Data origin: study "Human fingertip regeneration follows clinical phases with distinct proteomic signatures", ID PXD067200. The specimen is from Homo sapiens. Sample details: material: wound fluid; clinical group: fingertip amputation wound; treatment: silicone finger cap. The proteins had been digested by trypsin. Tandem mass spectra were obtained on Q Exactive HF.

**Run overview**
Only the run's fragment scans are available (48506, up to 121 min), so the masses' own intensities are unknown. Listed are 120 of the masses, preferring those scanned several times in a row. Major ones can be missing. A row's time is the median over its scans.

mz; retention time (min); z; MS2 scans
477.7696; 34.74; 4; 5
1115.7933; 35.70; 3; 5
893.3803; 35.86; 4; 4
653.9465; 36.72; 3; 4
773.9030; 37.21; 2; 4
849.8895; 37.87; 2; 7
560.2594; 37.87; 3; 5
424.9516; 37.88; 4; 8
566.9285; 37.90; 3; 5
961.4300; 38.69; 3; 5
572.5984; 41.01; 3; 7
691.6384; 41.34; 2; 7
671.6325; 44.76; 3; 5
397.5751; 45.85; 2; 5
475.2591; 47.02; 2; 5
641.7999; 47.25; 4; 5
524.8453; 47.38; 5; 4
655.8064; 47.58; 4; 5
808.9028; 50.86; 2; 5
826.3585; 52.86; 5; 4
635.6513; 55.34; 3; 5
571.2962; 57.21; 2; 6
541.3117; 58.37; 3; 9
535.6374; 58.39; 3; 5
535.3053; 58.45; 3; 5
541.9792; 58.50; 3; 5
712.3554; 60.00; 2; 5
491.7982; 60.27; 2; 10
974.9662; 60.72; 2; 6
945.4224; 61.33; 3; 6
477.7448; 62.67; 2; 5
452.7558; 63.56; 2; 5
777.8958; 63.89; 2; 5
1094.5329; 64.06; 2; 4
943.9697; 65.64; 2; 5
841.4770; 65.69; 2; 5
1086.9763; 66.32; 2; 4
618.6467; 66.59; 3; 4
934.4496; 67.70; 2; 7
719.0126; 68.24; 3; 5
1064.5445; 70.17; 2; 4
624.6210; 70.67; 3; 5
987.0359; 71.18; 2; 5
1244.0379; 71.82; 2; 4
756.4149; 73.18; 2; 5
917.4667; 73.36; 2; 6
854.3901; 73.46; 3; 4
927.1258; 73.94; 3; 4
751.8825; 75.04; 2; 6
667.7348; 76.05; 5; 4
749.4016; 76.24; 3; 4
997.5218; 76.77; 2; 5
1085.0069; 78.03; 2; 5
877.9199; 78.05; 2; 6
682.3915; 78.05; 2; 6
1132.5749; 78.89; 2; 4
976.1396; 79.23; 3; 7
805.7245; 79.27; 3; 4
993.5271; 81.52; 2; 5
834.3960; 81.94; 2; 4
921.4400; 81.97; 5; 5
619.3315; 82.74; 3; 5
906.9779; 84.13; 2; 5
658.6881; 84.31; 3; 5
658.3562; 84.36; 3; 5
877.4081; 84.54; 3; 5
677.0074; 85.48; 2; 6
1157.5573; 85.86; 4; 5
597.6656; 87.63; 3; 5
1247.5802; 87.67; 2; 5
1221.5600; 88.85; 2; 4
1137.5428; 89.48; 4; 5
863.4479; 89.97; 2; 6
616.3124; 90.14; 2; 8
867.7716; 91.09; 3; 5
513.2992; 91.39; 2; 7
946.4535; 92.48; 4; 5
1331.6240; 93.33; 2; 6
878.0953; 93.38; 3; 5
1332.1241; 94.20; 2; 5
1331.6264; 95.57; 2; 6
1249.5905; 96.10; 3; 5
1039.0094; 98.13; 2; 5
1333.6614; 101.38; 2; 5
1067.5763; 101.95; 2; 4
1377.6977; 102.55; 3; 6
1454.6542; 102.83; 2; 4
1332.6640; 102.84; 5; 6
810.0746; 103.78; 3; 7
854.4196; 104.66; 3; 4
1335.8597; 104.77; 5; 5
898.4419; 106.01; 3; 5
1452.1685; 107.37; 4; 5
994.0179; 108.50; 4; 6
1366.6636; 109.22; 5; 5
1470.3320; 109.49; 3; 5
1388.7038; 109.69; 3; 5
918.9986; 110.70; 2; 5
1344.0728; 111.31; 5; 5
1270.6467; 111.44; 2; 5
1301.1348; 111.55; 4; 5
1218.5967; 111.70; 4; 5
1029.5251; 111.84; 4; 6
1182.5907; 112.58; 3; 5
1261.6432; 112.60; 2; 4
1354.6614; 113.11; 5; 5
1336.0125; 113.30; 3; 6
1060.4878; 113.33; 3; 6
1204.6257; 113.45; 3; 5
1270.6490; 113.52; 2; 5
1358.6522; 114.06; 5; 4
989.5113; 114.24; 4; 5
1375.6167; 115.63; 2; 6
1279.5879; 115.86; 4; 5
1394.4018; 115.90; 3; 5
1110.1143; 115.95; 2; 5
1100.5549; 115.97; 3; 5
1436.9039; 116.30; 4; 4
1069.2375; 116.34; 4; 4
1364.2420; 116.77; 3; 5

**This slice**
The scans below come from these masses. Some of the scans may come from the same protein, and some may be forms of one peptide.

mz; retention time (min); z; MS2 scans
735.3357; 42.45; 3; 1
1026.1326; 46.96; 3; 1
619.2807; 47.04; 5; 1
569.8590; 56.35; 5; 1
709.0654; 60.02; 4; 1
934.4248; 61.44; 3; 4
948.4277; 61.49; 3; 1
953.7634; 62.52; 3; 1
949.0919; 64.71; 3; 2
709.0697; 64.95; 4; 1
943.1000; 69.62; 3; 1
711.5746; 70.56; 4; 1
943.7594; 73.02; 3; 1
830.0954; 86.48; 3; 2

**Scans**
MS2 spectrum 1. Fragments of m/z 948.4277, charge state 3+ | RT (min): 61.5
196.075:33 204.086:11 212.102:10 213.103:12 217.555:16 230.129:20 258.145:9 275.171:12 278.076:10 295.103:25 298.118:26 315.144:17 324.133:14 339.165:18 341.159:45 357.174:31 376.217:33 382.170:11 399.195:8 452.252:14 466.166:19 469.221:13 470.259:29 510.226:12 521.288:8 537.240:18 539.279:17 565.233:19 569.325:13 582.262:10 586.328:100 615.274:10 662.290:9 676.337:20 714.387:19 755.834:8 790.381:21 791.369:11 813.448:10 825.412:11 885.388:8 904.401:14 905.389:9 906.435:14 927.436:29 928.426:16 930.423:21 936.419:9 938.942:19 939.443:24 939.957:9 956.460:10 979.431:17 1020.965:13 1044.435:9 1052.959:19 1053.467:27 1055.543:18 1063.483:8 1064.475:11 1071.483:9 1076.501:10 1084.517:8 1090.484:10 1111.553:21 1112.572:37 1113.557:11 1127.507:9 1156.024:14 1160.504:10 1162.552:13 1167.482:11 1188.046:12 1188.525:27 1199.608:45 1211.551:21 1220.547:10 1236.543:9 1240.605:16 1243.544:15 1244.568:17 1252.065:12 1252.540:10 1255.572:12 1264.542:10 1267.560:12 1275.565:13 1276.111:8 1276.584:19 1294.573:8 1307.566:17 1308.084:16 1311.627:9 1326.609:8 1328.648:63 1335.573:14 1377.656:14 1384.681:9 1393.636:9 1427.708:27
Plausible peptides:
  [Delta:H(2)C(2)]-WQQGNVFSC[Carbamidomethyl]SVM[Oxidation]HEALHNHYTQK (confidence 0.85)
Peak assignments: 275.171 is y2 +QK | 376.217 is y3 +T | 539.279 is y4 +Y | 676.337 is y5 +H | 790.381 is y6 +N | 927.436 is y7 +H | 1111.553 is y9 +AL | 1240.605 is y10 +E | 1377.656 is y11 +H | 979.431 is y16²⁺ | 1052.959 is y17²⁺ +F | 1188.046 is y20²⁺ +GNV | 1252.065 is y21²⁺ +Q | 213.103 is b1 +[Delta:H(2)C(2)]-W | 341.159 is b2 +Q | 469.221 is b3 +Q | 258.145 is y2-NH3 | 1020.965 is y17-CH4SO²⁺ | 1243.544 is y21-NH3²⁺ | 1307.566 is y22-NH3²⁺ | 324.133 is b2-NH3 | 399.195 is internal QGNV | 1053.467 is y17²⁺ iso1

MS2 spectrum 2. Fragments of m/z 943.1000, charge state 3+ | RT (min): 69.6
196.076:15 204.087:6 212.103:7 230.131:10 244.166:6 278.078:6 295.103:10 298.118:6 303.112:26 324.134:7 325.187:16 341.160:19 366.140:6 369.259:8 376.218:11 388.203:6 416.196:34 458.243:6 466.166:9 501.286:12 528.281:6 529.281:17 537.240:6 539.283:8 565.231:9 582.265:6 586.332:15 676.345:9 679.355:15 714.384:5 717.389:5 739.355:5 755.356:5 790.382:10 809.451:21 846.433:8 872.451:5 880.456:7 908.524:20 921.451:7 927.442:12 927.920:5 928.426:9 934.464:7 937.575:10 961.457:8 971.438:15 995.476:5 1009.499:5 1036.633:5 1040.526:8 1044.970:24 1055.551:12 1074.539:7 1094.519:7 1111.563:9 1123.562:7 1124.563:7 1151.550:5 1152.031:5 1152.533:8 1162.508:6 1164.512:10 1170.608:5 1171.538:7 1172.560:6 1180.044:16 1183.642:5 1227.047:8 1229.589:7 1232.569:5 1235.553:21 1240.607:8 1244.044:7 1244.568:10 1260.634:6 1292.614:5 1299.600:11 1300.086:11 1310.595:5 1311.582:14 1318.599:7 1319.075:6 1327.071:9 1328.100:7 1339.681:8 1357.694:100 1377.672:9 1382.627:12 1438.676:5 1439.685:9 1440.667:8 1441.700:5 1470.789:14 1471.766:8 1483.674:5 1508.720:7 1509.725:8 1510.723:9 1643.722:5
Relative to scan 1, the neutral mass is about 15.98 Da lighter. The peaks in common include that scan's y3, y4, y5, y6, y7, y9, y10 and y11. Moved by the same mass, divided by the ion's charge: that scan's y16²⁺ to 971.438, y17²⁺ to 1044.970, y20²⁺ to 1180.044.
Plausible peptides:
  [Delta:H(2)C(2)]-WQQGNVFSC[Carbamidomethyl]SVMHEALHNHYTQK (confidence 0.85)
Peak assignments: 376.218 is y3 +TQK | 539.283 is y4 +Y | 676.345 is y5 +H | 790.382 is y6 +N | 927.442 is y7 +H | 1040.526 is y8 +L | 1111.563 is y9 +A | 1240.607 is y10 +E | 1377.672 is y11 +H | 1508.720 is y12 +M | 927.920 is y15²⁺ +C[Carbamidomethyl]SV | 971.438 is y16²⁺ +S | 1044.970 is y17²⁺ +F | 1094.519 is y18²⁺ +V | 1180.044 is y20²⁺ +GN | 341.160 is b2 +[Delta:H(2)C(2)]-WQ | 739.355 is b6 | 1171.538 is y20-NH3²⁺ | 1235.553 is y21-NH3²⁺ | 1299.600 is y22-NH3²⁺ | 324.134 is b2-NH3 | 928.426 is y15²⁺ iso1 | 1509.725 is y12 iso1 | 1510.723 is y12 iso2

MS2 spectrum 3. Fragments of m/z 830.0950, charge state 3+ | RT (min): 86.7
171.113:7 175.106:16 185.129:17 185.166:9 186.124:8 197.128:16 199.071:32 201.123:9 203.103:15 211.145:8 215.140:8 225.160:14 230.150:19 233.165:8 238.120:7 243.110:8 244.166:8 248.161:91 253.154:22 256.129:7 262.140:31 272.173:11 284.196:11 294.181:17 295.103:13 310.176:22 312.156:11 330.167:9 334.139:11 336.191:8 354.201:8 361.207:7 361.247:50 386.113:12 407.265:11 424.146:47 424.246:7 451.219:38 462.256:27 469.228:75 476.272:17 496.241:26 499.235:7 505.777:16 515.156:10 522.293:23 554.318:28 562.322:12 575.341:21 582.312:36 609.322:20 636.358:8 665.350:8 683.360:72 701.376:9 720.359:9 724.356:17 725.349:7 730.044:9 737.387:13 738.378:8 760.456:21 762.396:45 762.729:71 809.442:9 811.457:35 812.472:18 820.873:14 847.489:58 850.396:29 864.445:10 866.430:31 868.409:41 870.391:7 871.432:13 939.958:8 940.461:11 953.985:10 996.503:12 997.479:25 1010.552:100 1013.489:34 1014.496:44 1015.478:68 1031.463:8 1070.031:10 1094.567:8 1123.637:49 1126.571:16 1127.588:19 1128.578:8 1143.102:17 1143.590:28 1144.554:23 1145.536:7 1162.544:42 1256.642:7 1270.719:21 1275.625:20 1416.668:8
Plausible peptides:
  TTPPVLDSDGSFFLYSK[Carboxymethyl]LTVDK (confidence 0.35)
Peak assignments: 262.140 is y2 +DK | 361.207 is y3 +V | 462.256 is y4 +T | 575.341 is y5 +L | 636.358 is y10²⁺ | 940.461 is y16²⁺ | 1143.590 is y20²⁺ | 762.729 is y20³⁺ | 203.103 is b2 +TT | 701.376 is y11-NH3²⁺ | 175.106 is a2

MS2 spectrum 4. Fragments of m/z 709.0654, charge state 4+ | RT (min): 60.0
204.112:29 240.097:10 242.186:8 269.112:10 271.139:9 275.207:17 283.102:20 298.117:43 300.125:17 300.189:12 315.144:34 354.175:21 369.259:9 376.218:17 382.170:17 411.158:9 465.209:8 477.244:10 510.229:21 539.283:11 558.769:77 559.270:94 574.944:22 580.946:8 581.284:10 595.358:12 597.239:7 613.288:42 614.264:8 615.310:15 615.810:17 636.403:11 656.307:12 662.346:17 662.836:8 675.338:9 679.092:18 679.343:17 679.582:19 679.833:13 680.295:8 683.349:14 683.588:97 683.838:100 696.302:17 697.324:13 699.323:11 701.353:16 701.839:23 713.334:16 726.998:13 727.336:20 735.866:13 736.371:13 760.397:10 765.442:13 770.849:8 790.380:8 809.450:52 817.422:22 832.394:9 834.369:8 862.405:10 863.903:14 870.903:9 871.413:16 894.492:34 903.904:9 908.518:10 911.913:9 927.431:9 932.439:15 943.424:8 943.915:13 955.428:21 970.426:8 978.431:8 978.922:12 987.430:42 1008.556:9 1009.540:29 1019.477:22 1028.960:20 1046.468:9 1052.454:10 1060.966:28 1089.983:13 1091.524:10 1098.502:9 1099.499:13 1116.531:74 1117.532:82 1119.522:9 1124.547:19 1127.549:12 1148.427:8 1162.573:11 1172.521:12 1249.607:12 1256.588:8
Compared with scan 1, the neutral mass is about 10.03 Da lighter. The peaks in common include that scan's y3, y4 and y6.
Plausible peptides:
  WQQGNVFSC[Carbamidomethyl]SVM[Oxidation]HEALH[Oxidation]NHYTQK (confidence 0.65)
Peak assignments: 376.218 is y3 +TQK | 539.283 is y4 +Y | 790.380 is y6 +NH | 943.424 is y7 +H[Oxidation] | 1127.549 is y9 +AL | 1256.588 is y10 +E | 697.324 is y11²⁺ +H | 770.849 is y12²⁺ +M[Oxidation] | 863.903 is y14²⁺ +SV | 943.915 is y15²⁺ +C[Carbamidomethyl] | 987.430 is y16²⁺ +S | 1060.966 is y17²⁺ +F | 315.144 is b2 +WQ | 614.264 is b5 +QGN | 713.334 is b6 +V | 911.913 is y15-CH4SO²⁺ | 955.428 is y16-CH4SO²⁺ | 978.431 is y16-H2O²⁺ | 978.922 is y16-NH3²⁺ | 1028.960 is y17-CH4SO²⁺ | 1052.454 is y17-NH3²⁺ | 298.117 is b2-NH3 | 597.239 is b5-NH3 | 696.302 is b6-NH3

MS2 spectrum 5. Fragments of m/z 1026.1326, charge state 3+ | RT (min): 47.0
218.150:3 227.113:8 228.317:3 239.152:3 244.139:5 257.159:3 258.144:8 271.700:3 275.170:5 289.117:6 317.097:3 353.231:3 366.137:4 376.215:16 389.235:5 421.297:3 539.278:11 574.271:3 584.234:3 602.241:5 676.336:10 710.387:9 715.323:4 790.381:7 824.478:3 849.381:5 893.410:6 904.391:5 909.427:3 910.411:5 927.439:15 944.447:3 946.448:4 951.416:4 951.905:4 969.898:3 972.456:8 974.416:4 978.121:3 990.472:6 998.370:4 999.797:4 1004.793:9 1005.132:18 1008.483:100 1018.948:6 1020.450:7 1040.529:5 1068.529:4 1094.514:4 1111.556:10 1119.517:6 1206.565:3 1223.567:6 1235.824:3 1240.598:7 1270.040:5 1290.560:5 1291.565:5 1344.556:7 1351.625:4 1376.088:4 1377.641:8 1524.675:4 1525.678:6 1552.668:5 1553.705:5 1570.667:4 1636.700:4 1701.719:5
Relative to scan 1, this peptide measures about 233.11 Da heavier. Recurring here: that scan's y3, y4, y5, y6, y7, y9, y10 and y11. Moved by the same mass: that scan's b2 to 574.271 (b4 here).
Plausible peptides:
  SRW[Oxidation]QQGNVFSC[Carbamidomethyl]SVM[Oxidation]HEALHNHYTQK (confidence 0.70)
Peak assignments: 275.170 is y2 +QK | 376.215 is y3 +T | 539.278 is y4 +Y | 676.336 is y5 +H | 790.381 is y6 +N | 927.439 is y7 +H | 1040.529 is y8 +L | 1111.556 is y9 +A | 1240.598 is y10 +E | 1377.641 is y11 +H | 1524.675 is y12 +M[Oxidation] | 244.139 is b2 +SR | 574.271 is b4 +W[Oxidation]Q | 972.456 is b8 | 1119.517 is b9 +F | 1206.565 is b10 +S | 1552.668 is b13 +C[Carbamidomethyl]SV | 1018.948 is b17²⁺ | 257.159 is y2-H2O | 258.144 is y2-NH3 | 909.427 is y7-H2O | 910.411 is y7-NH3 | 1094.514 is y9-NH3 | 1223.567 is y10-NH3 | 227.113 is b2-NH3 | 974.416 is b16-H2O²⁺ | 1004.793 is p-CH4SO³⁺ | 1020.450 is p-NH3³⁺ | 1005.132 is p-CH4SO³⁺ iso1 | 1525.678 is y12 iso1

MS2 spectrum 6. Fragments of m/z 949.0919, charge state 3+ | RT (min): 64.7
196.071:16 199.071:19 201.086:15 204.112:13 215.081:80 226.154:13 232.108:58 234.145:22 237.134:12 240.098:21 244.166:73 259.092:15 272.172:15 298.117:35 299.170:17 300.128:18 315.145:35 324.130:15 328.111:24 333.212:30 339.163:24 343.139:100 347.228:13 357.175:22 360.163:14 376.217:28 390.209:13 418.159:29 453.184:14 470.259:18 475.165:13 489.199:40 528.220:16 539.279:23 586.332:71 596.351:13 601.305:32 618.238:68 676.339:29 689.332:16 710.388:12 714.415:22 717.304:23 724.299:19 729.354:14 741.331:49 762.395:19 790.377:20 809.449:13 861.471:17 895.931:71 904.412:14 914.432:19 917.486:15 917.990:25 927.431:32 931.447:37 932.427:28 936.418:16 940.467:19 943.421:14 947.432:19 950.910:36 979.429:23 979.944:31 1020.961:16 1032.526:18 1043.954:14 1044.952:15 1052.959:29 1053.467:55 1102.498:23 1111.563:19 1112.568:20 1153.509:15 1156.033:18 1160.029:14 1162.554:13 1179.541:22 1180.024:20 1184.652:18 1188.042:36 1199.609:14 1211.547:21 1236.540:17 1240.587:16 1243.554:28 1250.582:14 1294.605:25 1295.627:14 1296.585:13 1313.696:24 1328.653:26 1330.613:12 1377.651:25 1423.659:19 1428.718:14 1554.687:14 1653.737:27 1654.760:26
Compared with scan 1, this peptide measures about 1.99 Da heavier. Recurring here: scan 1's y6, y7, y9, y10, y11, y16²⁺, y17²⁺ and y20²⁺.
Plausible peptides:
  [Formyl]-WQQGNVFSC[Carbamidomethyl]SVM[Oxidation]HEALHNHYTQK (confidence 0.85)
Peak assignments: 376.217 is y3 +TQK | 539.279 is y4 +Y | 676.339 is y5 +H | 790.377 is y6 +N | 927.431 is y7 +H | 1111.563 is y9 +AL | 1240.587 is y10 +E | 1377.651 is y11 +H | 689.332 is y11²⁺ | 979.429 is y16²⁺ | 1052.959 is y17²⁺ +F | 1102.498 is y18²⁺ +V | 1188.042 is y20²⁺ +GN | 215.081 is b1 +[Formyl]-W | 343.139 is b2 +Q | 528.220 is b4 +QG | 741.331 is b6 +NV | 947.432 is y16-CH4SO²⁺ | 1020.961 is y17-CH4SO²⁺ | 1043.954 is y17-H2O²⁺ | 1156.033 is y20-CH4SO²⁺ | 1179.541 is y20-NH3²⁺ | 1243.554 is y21-NH3²⁺ | 453.184 is b3-H2O | 724.299 is b6-NH3 | 950.910 is b16-H2O²⁺ | 315.145 is a2 | 943.421 is p-NH3³⁺ | 300.128 is internal QGN | 1053.467 is y17²⁺ iso1 | 1112.568 is y9 iso1

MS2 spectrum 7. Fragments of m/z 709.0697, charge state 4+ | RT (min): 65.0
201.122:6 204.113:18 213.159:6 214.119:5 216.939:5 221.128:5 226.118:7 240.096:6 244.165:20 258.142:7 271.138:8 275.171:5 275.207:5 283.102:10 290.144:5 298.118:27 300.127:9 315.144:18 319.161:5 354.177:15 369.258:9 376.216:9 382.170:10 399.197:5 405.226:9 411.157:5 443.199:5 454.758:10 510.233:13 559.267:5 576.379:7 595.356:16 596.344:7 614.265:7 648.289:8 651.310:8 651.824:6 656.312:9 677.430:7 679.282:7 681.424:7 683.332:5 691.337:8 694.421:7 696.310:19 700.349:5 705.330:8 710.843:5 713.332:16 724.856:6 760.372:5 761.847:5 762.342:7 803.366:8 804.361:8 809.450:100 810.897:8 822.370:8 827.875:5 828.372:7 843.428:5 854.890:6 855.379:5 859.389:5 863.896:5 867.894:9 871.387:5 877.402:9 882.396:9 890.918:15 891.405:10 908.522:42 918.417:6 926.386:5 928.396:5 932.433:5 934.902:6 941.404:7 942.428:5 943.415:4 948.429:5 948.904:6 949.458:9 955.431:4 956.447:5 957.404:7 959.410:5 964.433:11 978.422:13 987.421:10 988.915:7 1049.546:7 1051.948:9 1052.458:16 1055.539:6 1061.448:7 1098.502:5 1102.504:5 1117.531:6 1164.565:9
Plausible peptides: unidentified

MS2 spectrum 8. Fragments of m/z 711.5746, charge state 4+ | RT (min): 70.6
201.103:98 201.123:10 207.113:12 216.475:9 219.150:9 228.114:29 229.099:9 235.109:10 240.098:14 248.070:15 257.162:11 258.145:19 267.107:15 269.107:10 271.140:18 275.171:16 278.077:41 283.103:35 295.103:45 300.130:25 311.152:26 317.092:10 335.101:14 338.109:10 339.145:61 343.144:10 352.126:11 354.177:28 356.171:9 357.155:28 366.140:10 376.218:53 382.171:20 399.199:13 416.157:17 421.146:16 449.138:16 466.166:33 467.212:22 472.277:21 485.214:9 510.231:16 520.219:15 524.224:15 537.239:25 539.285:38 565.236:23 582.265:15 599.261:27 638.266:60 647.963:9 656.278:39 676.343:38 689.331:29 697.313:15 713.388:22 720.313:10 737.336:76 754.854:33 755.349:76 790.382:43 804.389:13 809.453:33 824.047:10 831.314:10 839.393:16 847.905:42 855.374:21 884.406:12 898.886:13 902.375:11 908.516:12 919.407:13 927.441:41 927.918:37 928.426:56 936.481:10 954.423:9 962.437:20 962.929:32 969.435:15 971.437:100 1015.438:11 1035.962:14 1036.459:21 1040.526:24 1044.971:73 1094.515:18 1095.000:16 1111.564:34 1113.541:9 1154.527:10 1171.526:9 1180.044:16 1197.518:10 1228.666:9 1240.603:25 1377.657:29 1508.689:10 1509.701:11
Compared with scan 2, this peptide measures about 15.99 Da heavier. Shared peaks include that scan's y10, y11, y12, y15²⁺, y16²⁺, y17²⁺, y18²⁺ and y20²⁺. Moved by the same mass: scan 2's b2 to 357.155, b6 to 755.349.
Plausible peptides:
  [Acetyl]-WQQGNVFSC[Carbamidomethyl]SVMHEALHNHYTQK (confidence 0.85)
Peak assignments: 275.171 is y2 +QK | 376.218 is y3 +T | 539.285 is y4 +Y | 676.343 is y5 +H | 790.382 is y6 +N | 927.441 is y7 +H | 1040.526 is y8 +L | 1111.564 is y9 +A | 1240.603 is y10 +E | 1377.657 is y11 +H | 689.331 is y11²⁺ | 1508.689 is y12 +M | 754.854 is y12²⁺ | 804.389 is y13²⁺ +V | 847.905 is y14²⁺ +S | 927.918 is y15²⁺ +C[Carbamidomethyl] | 971.437 is y16²⁺ +S | 647.963 is y16³⁺ | 1044.971 is y17²⁺ +F | 1094.515 is y18²⁺ +V | 1180.044 is y20²⁺ +GN | 229.099 is b1 +[Acetyl]-W | 357.155 is b2 +Q | 485.214 is b3 +Q | 656.278 is b5 +GN | 755.349 is b6 +V | 902.375 is b15²⁺ | 257.162 is y2-H2O | 258.145 is y2-NH3 | 839.393 is y14-NH3²⁺ | 919.407 is y15-NH3²⁺ | 962.437 is y16-H2O²⁺ | 962.929 is y16-NH3²⁺ | 1035.962 is y17-H2O²⁺ | 1036.459 is y17-NH3²⁺ | 1171.526 is y20-NH3²⁺ | 339.145 is b2-H2O | 524.224 is b4-H2O | 638.266 is b5-H2O | 737.336 is b6-H2O | 884.406 is b7-H2O | 201.103 is a1 | 207.113 is internal FS-CO | 235.109 is internal FS | 248.070 is internal SC[Carbamidomethyl] | 267.107 is internal HE | 269.107 is internal MH | 271.140 is internal GNV | 300.130 is internal QGN | 317.092 is internal SC[Carbamidomethyl]S-H2O | 335.101 is internal SC[Carbamidomethyl]S | 399.199 is internal QGNV | 928.426 is y15²⁺ iso1 | 1509.701 is y12 iso1

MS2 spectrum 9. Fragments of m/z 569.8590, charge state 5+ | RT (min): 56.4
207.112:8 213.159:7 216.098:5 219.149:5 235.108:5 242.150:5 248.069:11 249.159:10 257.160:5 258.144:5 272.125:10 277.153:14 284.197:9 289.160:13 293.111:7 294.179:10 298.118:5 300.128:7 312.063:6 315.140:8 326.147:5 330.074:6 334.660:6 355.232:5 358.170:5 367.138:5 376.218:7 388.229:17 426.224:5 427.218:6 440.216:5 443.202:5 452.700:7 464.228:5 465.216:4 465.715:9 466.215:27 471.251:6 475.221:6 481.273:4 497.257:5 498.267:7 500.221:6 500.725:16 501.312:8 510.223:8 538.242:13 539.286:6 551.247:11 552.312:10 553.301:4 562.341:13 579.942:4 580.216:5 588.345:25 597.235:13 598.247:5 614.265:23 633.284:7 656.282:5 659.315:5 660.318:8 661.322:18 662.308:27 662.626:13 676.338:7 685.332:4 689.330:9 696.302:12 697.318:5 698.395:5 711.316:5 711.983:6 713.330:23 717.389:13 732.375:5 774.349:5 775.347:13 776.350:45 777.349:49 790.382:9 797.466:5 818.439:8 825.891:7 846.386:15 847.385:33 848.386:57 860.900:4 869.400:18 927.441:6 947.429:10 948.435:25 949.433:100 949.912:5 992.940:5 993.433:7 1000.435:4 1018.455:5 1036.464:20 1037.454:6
The same neutral mass as scan 6, in a different charge state, but 8 min earlier. A modification may sit on another residue here, which would move the fragments between the two sites. Shared peaks include that scan's y3, y4, y5, y6, y7 and y11²⁺.
Plausible peptides:
  WQQGNVFSC[Carbamidomethyl]S[Formyl]VM[Oxidation]HEALHNHYTQK (confidence 0.80)
  WQQGNVFS[Formyl]C[Carbamidomethyl]SVM[Oxidation]HEALHNHYTQK (confidence 0.05)
Peak assignments (top candidate): 376.218 is y3 +TQK | 539.286 is y4 +Y | 676.338 is y5 +H | 790.382 is y6 +N | 927.441 is y7 +H | 464.228 is y7²⁺ | 689.330 is y11²⁺ | 949.912 is y15²⁺ | 993.433 is y16²⁺ +S | 662.626 is y16³⁺ | 315.140 is b2 +WQ | 443.202 is b3 +Q | 500.221 is b4 +G | 614.265 is b5 +N | 713.330 is b6 +V | 947.429 is b8 +FS | 257.160 is y2-H2O | 258.144 is y2-NH3 | 659.315 is y5-NH3 | 860.900 is y14-H2O²⁺ | 298.118 is b2-NH3 | 597.235 is b5-NH3 | 696.302 is b6-NH3

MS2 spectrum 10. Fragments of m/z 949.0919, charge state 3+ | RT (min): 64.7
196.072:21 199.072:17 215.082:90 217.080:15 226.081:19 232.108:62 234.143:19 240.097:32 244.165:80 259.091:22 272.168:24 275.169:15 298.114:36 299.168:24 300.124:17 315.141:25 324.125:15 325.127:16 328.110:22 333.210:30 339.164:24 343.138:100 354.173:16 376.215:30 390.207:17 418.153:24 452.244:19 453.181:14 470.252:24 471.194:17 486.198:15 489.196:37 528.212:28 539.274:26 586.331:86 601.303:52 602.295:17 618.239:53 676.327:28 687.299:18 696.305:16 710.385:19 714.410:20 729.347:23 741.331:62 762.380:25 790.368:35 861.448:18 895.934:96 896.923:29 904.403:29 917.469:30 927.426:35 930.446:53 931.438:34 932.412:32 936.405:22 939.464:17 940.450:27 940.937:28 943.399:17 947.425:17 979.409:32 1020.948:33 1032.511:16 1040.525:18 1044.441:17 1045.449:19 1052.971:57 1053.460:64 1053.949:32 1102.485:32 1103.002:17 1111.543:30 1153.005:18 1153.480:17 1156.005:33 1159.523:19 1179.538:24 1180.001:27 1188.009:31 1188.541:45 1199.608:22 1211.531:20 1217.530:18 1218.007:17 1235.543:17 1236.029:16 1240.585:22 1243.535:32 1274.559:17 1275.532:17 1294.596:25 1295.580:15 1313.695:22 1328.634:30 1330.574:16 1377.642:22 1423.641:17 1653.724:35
The same precursor as scan 6 and at about the same time. The peaks in common include that scan's y6, y7, y9, y10, y11, y16²⁺, y17²⁺ and y18²⁺.
Plausible peptides:
  [Formyl]-WQQGNVFSC[Carbamidomethyl]SVM[Oxidation]HEALHNHYTQK (confidence 0.90)
Peak assignments: 275.169 is y2 +QK | 376.215 is y3 +T | 539.274 is y4 +Y | 676.327 is y5 +H | 790.368 is y6 +N | 927.426 is y7 +H | 1040.525 is y8 +L | 1111.543 is y9 +A | 1240.585 is y10 +E | 1377.642 is y11 +H | 979.409 is y16²⁺ | 1052.971 is y17²⁺ +F | 1102.485 is y18²⁺ +V | 1159.523 is y19²⁺ +N | 1188.009 is y20²⁺ +G | 215.082 is b1 +[Formyl]-W | 343.138 is b2 +Q | 471.194 is b3 +Q | 528.212 is b4 +G | 741.331 is b6 +NV | 1235.543 is b20²⁺ | 947.425 is y16-CH4SO²⁺ | 1044.441 is y17-NH3²⁺ | 1179.538 is y20-NH3²⁺ | 1243.535 is y21-NH3²⁺ | 325.127 is b2-H2O | 453.181 is b3-H2O | 315.141 is a2 | 943.399 is p-NH3³⁺

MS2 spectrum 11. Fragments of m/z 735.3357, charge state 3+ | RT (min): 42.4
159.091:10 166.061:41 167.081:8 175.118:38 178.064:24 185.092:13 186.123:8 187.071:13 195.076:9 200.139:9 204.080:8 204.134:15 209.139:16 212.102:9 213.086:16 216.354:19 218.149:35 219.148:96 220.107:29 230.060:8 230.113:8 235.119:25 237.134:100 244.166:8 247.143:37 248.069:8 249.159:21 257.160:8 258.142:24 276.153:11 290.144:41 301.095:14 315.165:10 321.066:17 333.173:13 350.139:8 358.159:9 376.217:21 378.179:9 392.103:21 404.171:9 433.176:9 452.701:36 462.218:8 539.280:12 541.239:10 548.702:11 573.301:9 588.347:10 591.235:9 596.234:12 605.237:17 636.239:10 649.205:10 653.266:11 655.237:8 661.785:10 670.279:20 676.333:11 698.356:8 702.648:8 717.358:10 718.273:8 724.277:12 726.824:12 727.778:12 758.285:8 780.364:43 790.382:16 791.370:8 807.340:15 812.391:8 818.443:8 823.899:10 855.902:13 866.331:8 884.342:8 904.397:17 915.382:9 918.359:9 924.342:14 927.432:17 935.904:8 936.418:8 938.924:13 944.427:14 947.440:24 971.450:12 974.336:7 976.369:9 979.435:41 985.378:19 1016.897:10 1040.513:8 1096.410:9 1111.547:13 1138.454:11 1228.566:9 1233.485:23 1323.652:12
Relative to scan 1, this peptide measures about 639.28 Da lighter. The peaks in common include scan 1's y3, y4, y5, y6, y7, y9 and y16²⁺.
Plausible peptides:
  VFSC[Carbamidomethyl]SVM[Oxidation]HEALHNHYTQK (confidence 0.95)
  VFSC[Carbamidomethyl]SVMH[Oxidation]EALHNHYTQK (confidence 0.05)
Peak assignments (top candidate): 376.217 is y3 +TQK | 539.280 is y4 +Y | 676.333 is y5 +H | 790.382 is y6 +N | 927.432 is y7 +H | 1040.513 is y8 +L | 1111.547 is y9 +A | 812.391 is y13²⁺ | 855.902 is y14²⁺ +S | 935.904 is y15²⁺ +C[Carbamidomethyl] | 979.435 is y16²⁺ +S | 247.143 is b2 +VF | 257.160 is y2-H2O | 258.142 is y2-NH3 | 823.899 is y14-CH4SO²⁺ | 219.148 is a2

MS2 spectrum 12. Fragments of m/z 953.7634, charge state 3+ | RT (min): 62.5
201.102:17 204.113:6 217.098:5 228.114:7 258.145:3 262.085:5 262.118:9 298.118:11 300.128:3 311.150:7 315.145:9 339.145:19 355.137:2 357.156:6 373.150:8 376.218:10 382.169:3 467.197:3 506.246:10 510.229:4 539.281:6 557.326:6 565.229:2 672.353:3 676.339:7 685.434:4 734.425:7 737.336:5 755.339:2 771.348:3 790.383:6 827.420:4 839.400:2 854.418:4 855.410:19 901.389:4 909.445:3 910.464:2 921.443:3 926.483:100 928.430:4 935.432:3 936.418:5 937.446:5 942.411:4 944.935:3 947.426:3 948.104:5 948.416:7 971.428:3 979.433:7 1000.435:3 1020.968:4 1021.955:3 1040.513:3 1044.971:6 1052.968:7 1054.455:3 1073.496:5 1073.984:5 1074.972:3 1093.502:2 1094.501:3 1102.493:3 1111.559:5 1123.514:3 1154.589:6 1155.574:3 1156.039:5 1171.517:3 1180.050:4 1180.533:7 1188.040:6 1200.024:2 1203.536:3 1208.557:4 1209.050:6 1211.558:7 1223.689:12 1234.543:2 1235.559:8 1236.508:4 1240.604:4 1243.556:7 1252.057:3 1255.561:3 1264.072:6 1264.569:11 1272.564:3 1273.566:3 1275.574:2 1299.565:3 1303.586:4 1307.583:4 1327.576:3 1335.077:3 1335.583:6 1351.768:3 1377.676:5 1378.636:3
Compared with scan 8, the neutral mass is about 16.00 Da heavier. Shared peaks include scan 8's y3, y4, y5, y6, y8, y9, y10 and y11. Shifted by that mass, divided by the ion's charge: scan 8's y16²⁺ to 979.433, y17²⁺ to 1052.968, y18²⁺ to 1102.493, y20²⁺ to 1188.040.
Plausible peptides:
  [Acetyl]-WQQGNVFSC[Carbamidomethyl]SVM[Oxidation]HEALHNHYTQK (confidence 0.80)
Peak assignments: 376.218 is y3 +TQK | 539.281 is y4 +Y | 676.339 is y5 +H | 790.383 is y6 +N | 1040.513 is y8 +LH | 1111.559 is y9 +A | 1240.604 is y10 +E | 1377.676 is y11 +H | 979.433 is y16²⁺ | 1052.968 is y17²⁺ +F | 1102.493 is y18²⁺ +V | 1188.040 is y20²⁺ +GN | 1252.057 is y21²⁺ +Q | 357.156 is b2 +[Acetyl]-WQ | 755.339 is b6 | 1236.508 is b10 | 1335.583 is b11 +V | 258.145 is y2-NH3 | 1020.968 is y17-CH4SO²⁺ | 1093.502 is y18-H2O²⁺ | 1156.039 is y20-CH4SO²⁺ | 1243.556 is y21-NH3²⁺ | 1307.583 is y22-NH3²⁺ | 339.145 is b2-H2O | 467.197 is b3-H2O | 737.336 is b6-H2O | 971.428 is b8-H2O | 201.102 is a1 | 300.128 is internal QGN

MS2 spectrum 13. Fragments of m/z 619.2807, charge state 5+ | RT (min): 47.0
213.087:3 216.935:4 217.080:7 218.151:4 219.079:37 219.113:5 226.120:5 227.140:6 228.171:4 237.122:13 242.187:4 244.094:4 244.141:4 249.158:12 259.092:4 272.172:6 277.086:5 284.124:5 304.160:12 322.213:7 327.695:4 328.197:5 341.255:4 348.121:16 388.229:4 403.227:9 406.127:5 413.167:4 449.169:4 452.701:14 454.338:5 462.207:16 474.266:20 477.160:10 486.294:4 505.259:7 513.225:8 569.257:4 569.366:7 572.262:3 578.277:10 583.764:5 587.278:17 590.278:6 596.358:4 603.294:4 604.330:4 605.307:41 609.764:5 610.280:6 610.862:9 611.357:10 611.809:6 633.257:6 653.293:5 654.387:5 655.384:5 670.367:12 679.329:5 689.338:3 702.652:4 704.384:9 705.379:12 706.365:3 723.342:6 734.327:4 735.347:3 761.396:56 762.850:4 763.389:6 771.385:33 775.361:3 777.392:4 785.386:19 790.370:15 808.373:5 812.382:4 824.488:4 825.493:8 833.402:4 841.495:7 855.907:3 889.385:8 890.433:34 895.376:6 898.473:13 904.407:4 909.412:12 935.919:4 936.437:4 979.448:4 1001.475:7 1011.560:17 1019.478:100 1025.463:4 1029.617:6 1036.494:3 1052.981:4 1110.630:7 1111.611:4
Plausible peptides:
  SRW[Dioxidation]QQGNVFSC[Carbamidomethyl]SVM[Oxidation]HEALHNHYTQK (confidence 0.40)
Peak assignments: 226.120 is y5³⁺ | 790.370 is y6 +N | 689.338 is y11²⁺ | 762.850 is y12²⁺ +M[Oxidation] | 812.382 is y13²⁺ +V | 855.907 is y14²⁺ +S | 935.919 is y15²⁺ +C[Carbamidomethyl] | 979.448 is y16²⁺ +S | 653.293 is y16³⁺ | 1052.981 is y17²⁺ +F | 735.347 is y18³⁺ +V | 244.141 is b2 +SR | 462.207 is b3 +W[Dioxidation] | 590.278 is b4 +Q | 775.361 is b6 +QG | 889.385 is b7 +N | 611.809 is y10-H2O²⁺ | 572.262 is b4-H2O

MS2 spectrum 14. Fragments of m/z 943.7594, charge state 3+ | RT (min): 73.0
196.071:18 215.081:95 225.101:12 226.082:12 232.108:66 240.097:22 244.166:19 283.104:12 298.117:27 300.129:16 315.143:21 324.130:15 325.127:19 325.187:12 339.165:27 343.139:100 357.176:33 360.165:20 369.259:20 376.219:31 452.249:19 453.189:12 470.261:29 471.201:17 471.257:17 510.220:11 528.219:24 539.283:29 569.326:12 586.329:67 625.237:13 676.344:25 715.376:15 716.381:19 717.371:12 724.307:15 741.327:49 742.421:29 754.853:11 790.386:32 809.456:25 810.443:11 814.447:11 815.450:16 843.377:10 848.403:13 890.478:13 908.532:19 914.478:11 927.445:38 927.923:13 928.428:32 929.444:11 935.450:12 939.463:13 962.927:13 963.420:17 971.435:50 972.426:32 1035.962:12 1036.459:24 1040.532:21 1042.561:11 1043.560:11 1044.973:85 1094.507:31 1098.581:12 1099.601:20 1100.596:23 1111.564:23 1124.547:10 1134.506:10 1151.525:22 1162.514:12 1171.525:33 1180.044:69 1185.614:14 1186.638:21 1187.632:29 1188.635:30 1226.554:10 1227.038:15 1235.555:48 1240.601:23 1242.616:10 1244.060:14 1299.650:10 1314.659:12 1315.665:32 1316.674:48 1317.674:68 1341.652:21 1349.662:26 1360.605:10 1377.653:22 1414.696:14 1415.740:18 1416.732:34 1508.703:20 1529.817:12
Compared with scan 6, the neutral mass is about 16.00 Da lighter. The peaks in common include that scan's y3, y4, y5, y6, y7, y9, y10 and y11. Shifted by that mass, divided by the ion's charge: that scan's y16²⁺ to 971.435, y17²⁺ to 1044.973, y18²⁺ to 1094.507, y20²⁺ to 1180.044.
Plausible peptides:
  [Formyl]-WQQGNVFSC[Carbamidomethyl]SVMHEALHNHYTQK (confidence 0.85)
Peak assignments: 376.219 is y3 +TQK | 539.283 is y4 +Y | 676.344 is y5 +H | 790.386 is y6 +N | 927.445 is y7 +H | 1040.532 is y8 +L | 1111.564 is y9 +A | 1240.601 is y10 +E | 1377.653 is y11 +H | 1508.703 is y12 +M | 754.853 is y12²⁺ | 927.923 is y15²⁺ +C[Carbamidomethyl]SV | 971.435 is y16²⁺ +S | 1044.973 is y17²⁺ +F | 1094.507 is y18²⁺ +V | 1151.525 is y19²⁺ +N | 1180.044 is y20²⁺ +G | 1244.060 is y21²⁺ +Q | 215.081 is b1 +[Formyl]-W | 343.139 is b2 +Q | 471.201 is b3 +Q | 528.219 is b4 +G | 741.327 is b6 +NV | 962.927 is y16-NH3²⁺ | 1035.962 is y17-H2O²⁺ | 1036.459 is y17-NH3²⁺ | 1171.525 is y20-NH3²⁺ | 1235.555 is y21-NH3²⁺ | 325.127 is b2-H2O | 453.189 is b3-H2O | 625.237 is b5-NH3 | 724.307 is b6-NH3 | 315.143 is a2 | 300.129 is internal QGN

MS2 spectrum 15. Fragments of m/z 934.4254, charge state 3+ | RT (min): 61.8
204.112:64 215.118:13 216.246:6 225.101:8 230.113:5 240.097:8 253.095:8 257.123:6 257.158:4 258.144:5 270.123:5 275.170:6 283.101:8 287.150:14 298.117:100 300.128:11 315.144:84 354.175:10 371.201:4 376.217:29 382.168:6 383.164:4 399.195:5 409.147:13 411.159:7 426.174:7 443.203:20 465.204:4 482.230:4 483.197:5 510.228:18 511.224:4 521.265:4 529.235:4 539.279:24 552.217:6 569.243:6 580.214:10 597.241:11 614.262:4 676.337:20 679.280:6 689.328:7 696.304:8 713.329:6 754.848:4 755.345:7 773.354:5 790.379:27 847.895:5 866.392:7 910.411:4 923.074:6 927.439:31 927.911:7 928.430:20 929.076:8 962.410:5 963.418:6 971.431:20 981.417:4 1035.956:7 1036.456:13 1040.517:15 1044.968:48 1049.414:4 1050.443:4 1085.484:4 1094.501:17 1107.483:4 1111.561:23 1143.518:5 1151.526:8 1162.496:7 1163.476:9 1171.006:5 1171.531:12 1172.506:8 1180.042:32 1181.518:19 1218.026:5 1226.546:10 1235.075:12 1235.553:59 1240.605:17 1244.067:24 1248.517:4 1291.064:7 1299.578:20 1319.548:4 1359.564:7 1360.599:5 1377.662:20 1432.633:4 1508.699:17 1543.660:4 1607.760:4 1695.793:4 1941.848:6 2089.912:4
Compared with scan 2, the neutral mass is about 26.02 Da lighter. Recurring here: scan 2's y10, y11, y12, y15²⁺, y16²⁺, y17²⁺, y18²⁺ and y20²⁺. Moved by the same mass: that scan's b2 to 315.144, b6 to 713.329.
Plausible peptides:
  WQQGNVFSC[Carbamidomethyl]SVMHEALHNHYTQK (confidence 0.99)
Peak assignments: 275.170 is y2 +QK | 376.217 is y3 +T | 539.279 is y4 +Y | 676.337 is y5 +H | 790.379 is y6 +N | 927.439 is y7 +H | 1040.517 is y8 +L | 1111.561 is y9 +A | 1240.605 is y10 +E | 1377.662 is y11 +H | 689.328 is y11²⁺ | 1508.699 is y12 +M | 754.848 is y12²⁺ | 1607.760 is y13 +V | 847.895 is y14²⁺ +S | 927.911 is y15²⁺ +C[Carbamidomethyl] | 1941.848 is y16 +S | 971.431 is y16²⁺ | 1044.968 is y17²⁺ +F | 1094.501 is y18²⁺ +V | 1151.526 is y19²⁺ +N | 1180.042 is y20²⁺ +G | 1244.067 is y21²⁺ +Q | 315.144 is b2 +WQ | 443.203 is b3 +Q | 614.262 is b5 +GN | 713.329 is b6 +V | 1107.483 is b9 +FSC[Carbamidomethyl] | 257.158 is y2-H2O | 258.144 is y2-NH3 | 521.265 is y4-H2O | 773.354 is y6-NH3 | 910.411 is y7-NH3 | 962.410 is y16-H2O²⁺ | 1035.956 is y17-H2O²⁺ | 1036.456 is y17-NH3²⁺ | 1085.484 is y18-H2O²⁺ | 1171.006 is y20-H2O²⁺ | 1171.531 is y20-NH3²⁺ | 1235.075 is y21-H2O²⁺ | 1235.553 is y21-NH3²⁺ | 1299.578 is y22-NH3²⁺ | 298.117 is b2-NH3 | 426.174 is b3-NH3 | 483.197 is b4-NH3 | 597.241 is b5-NH3 | 696.304 is b6-NH3 | 1543.660 is b13-H2O | 1319.548 is b22-NH3²⁺ | 287.150 is a2 | 928.430 is p-H2O³⁺ | 230.113 is internal TQ | 257.123 is internal QQ | 300.128 is internal QGN | 399.195 is internal QGNV | 755.345 is y12²⁺ iso1

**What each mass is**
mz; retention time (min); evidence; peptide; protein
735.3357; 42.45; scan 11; VFSC[Carbamidomethyl]SVM[Oxidation]HEALHNHYTQK (site uncertain); Immunoglobulin gamma-1 heavy chain (P0DOX5) (or a close relative)
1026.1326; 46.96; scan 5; SRW[Oxidation]QQGNVFSC[Carbamidomethyl]SVM[Oxidation]HEALHNHYTQK (uncertain); Immunoglobulin gamma-1 heavy chain (P0DOX5) (or a close relative), if the peptide is right
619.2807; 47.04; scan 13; SRW[Dioxidation]QQGNVFSC[Carbamidomethyl]SVM[Oxidation]HEALHNHYTQK (only a guess); Immunoglobulin gamma-1 heavy chain (P0DOX5) (or a close relative), if the peptide is right
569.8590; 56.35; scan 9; WQQGNVFSC[Carbamidomethyl]S[Formyl]VM[Oxidation]HEALHNHYTQK (site uncertain); Immunoglobulin gamma-1 heavy chain (P0DOX5) (or a close relative)
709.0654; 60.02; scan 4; WQQGNVFSC[Carbamidomethyl]SVM[Oxidation]HEALH[Oxidation]NHYTQK (uncertain); Immunoglobulin gamma-1 heavy chain (P0DOX5) (or a close relative), if the peptide is right
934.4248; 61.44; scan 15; WQQGNVFSC[Carbamidomethyl]SVMHEALHNHYTQK; Immunoglobulin gamma-1 heavy chain (P0DOX5) (or a close relative)
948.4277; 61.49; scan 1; [Delta:H(2)C(2)]-WQQGNVFSC[Carbamidomethyl]SVM[Oxidation]HEALHNHYTQK; Immunoglobulin gamma-1 heavy chain (P0DOX5) (or a close relative)
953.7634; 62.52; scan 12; [Acetyl]-WQQGNVFSC[Carbamidomethyl]SVM[Oxidation]HEALHNHYTQK (uncertain); Immunoglobulin gamma-1 heavy chain (P0DOX5) (or a close relative), if the peptide is right
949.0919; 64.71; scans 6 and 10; [Formyl]-WQQGNVFSC[Carbamidomethyl]SVM[Oxidation]HEALHNHYTQK; Immunoglobulin gamma-1 heavy chain (P0DOX5) (or a close relative)
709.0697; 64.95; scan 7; unassigned; -
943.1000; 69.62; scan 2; [Delta:H(2)C(2)]-WQQGNVFSC[Carbamidomethyl]SVMHEALHNHYTQK; Immunoglobulin gamma-1 heavy chain (P0DOX5) (or a close relative)
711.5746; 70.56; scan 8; [Acetyl]-WQQGNVFSC[Carbamidomethyl]SVMHEALHNHYTQK; Immunoglobulin gamma-1 heavy chain (P0DOX5) (or a close relative)
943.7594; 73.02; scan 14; [Formyl]-WQQGNVFSC[Carbamidomethyl]SVMHEALHNHYTQK; Immunoglobulin gamma-1 heavy chain (P0DOX5) (or a close relative)
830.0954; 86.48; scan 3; TTPPVLDSDGSFFLYSK[Carboxymethyl]LTVDK (only a guess); Immunoglobulin gamma-1 heavy chain (P0DOX5) (or a close relative), if the peptide is right

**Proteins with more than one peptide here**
- Scans 1, 2, 6, 8, 9, 10, 11, 14 and 15: 2 peptides of Immunoglobulin gamma-1 heavy chain (P0DOX5). These scans cover residues 419-441 of its 449 residues. Each could also come from a close relative. Scans 3, 4, 5, 12 and 13 may belong here too.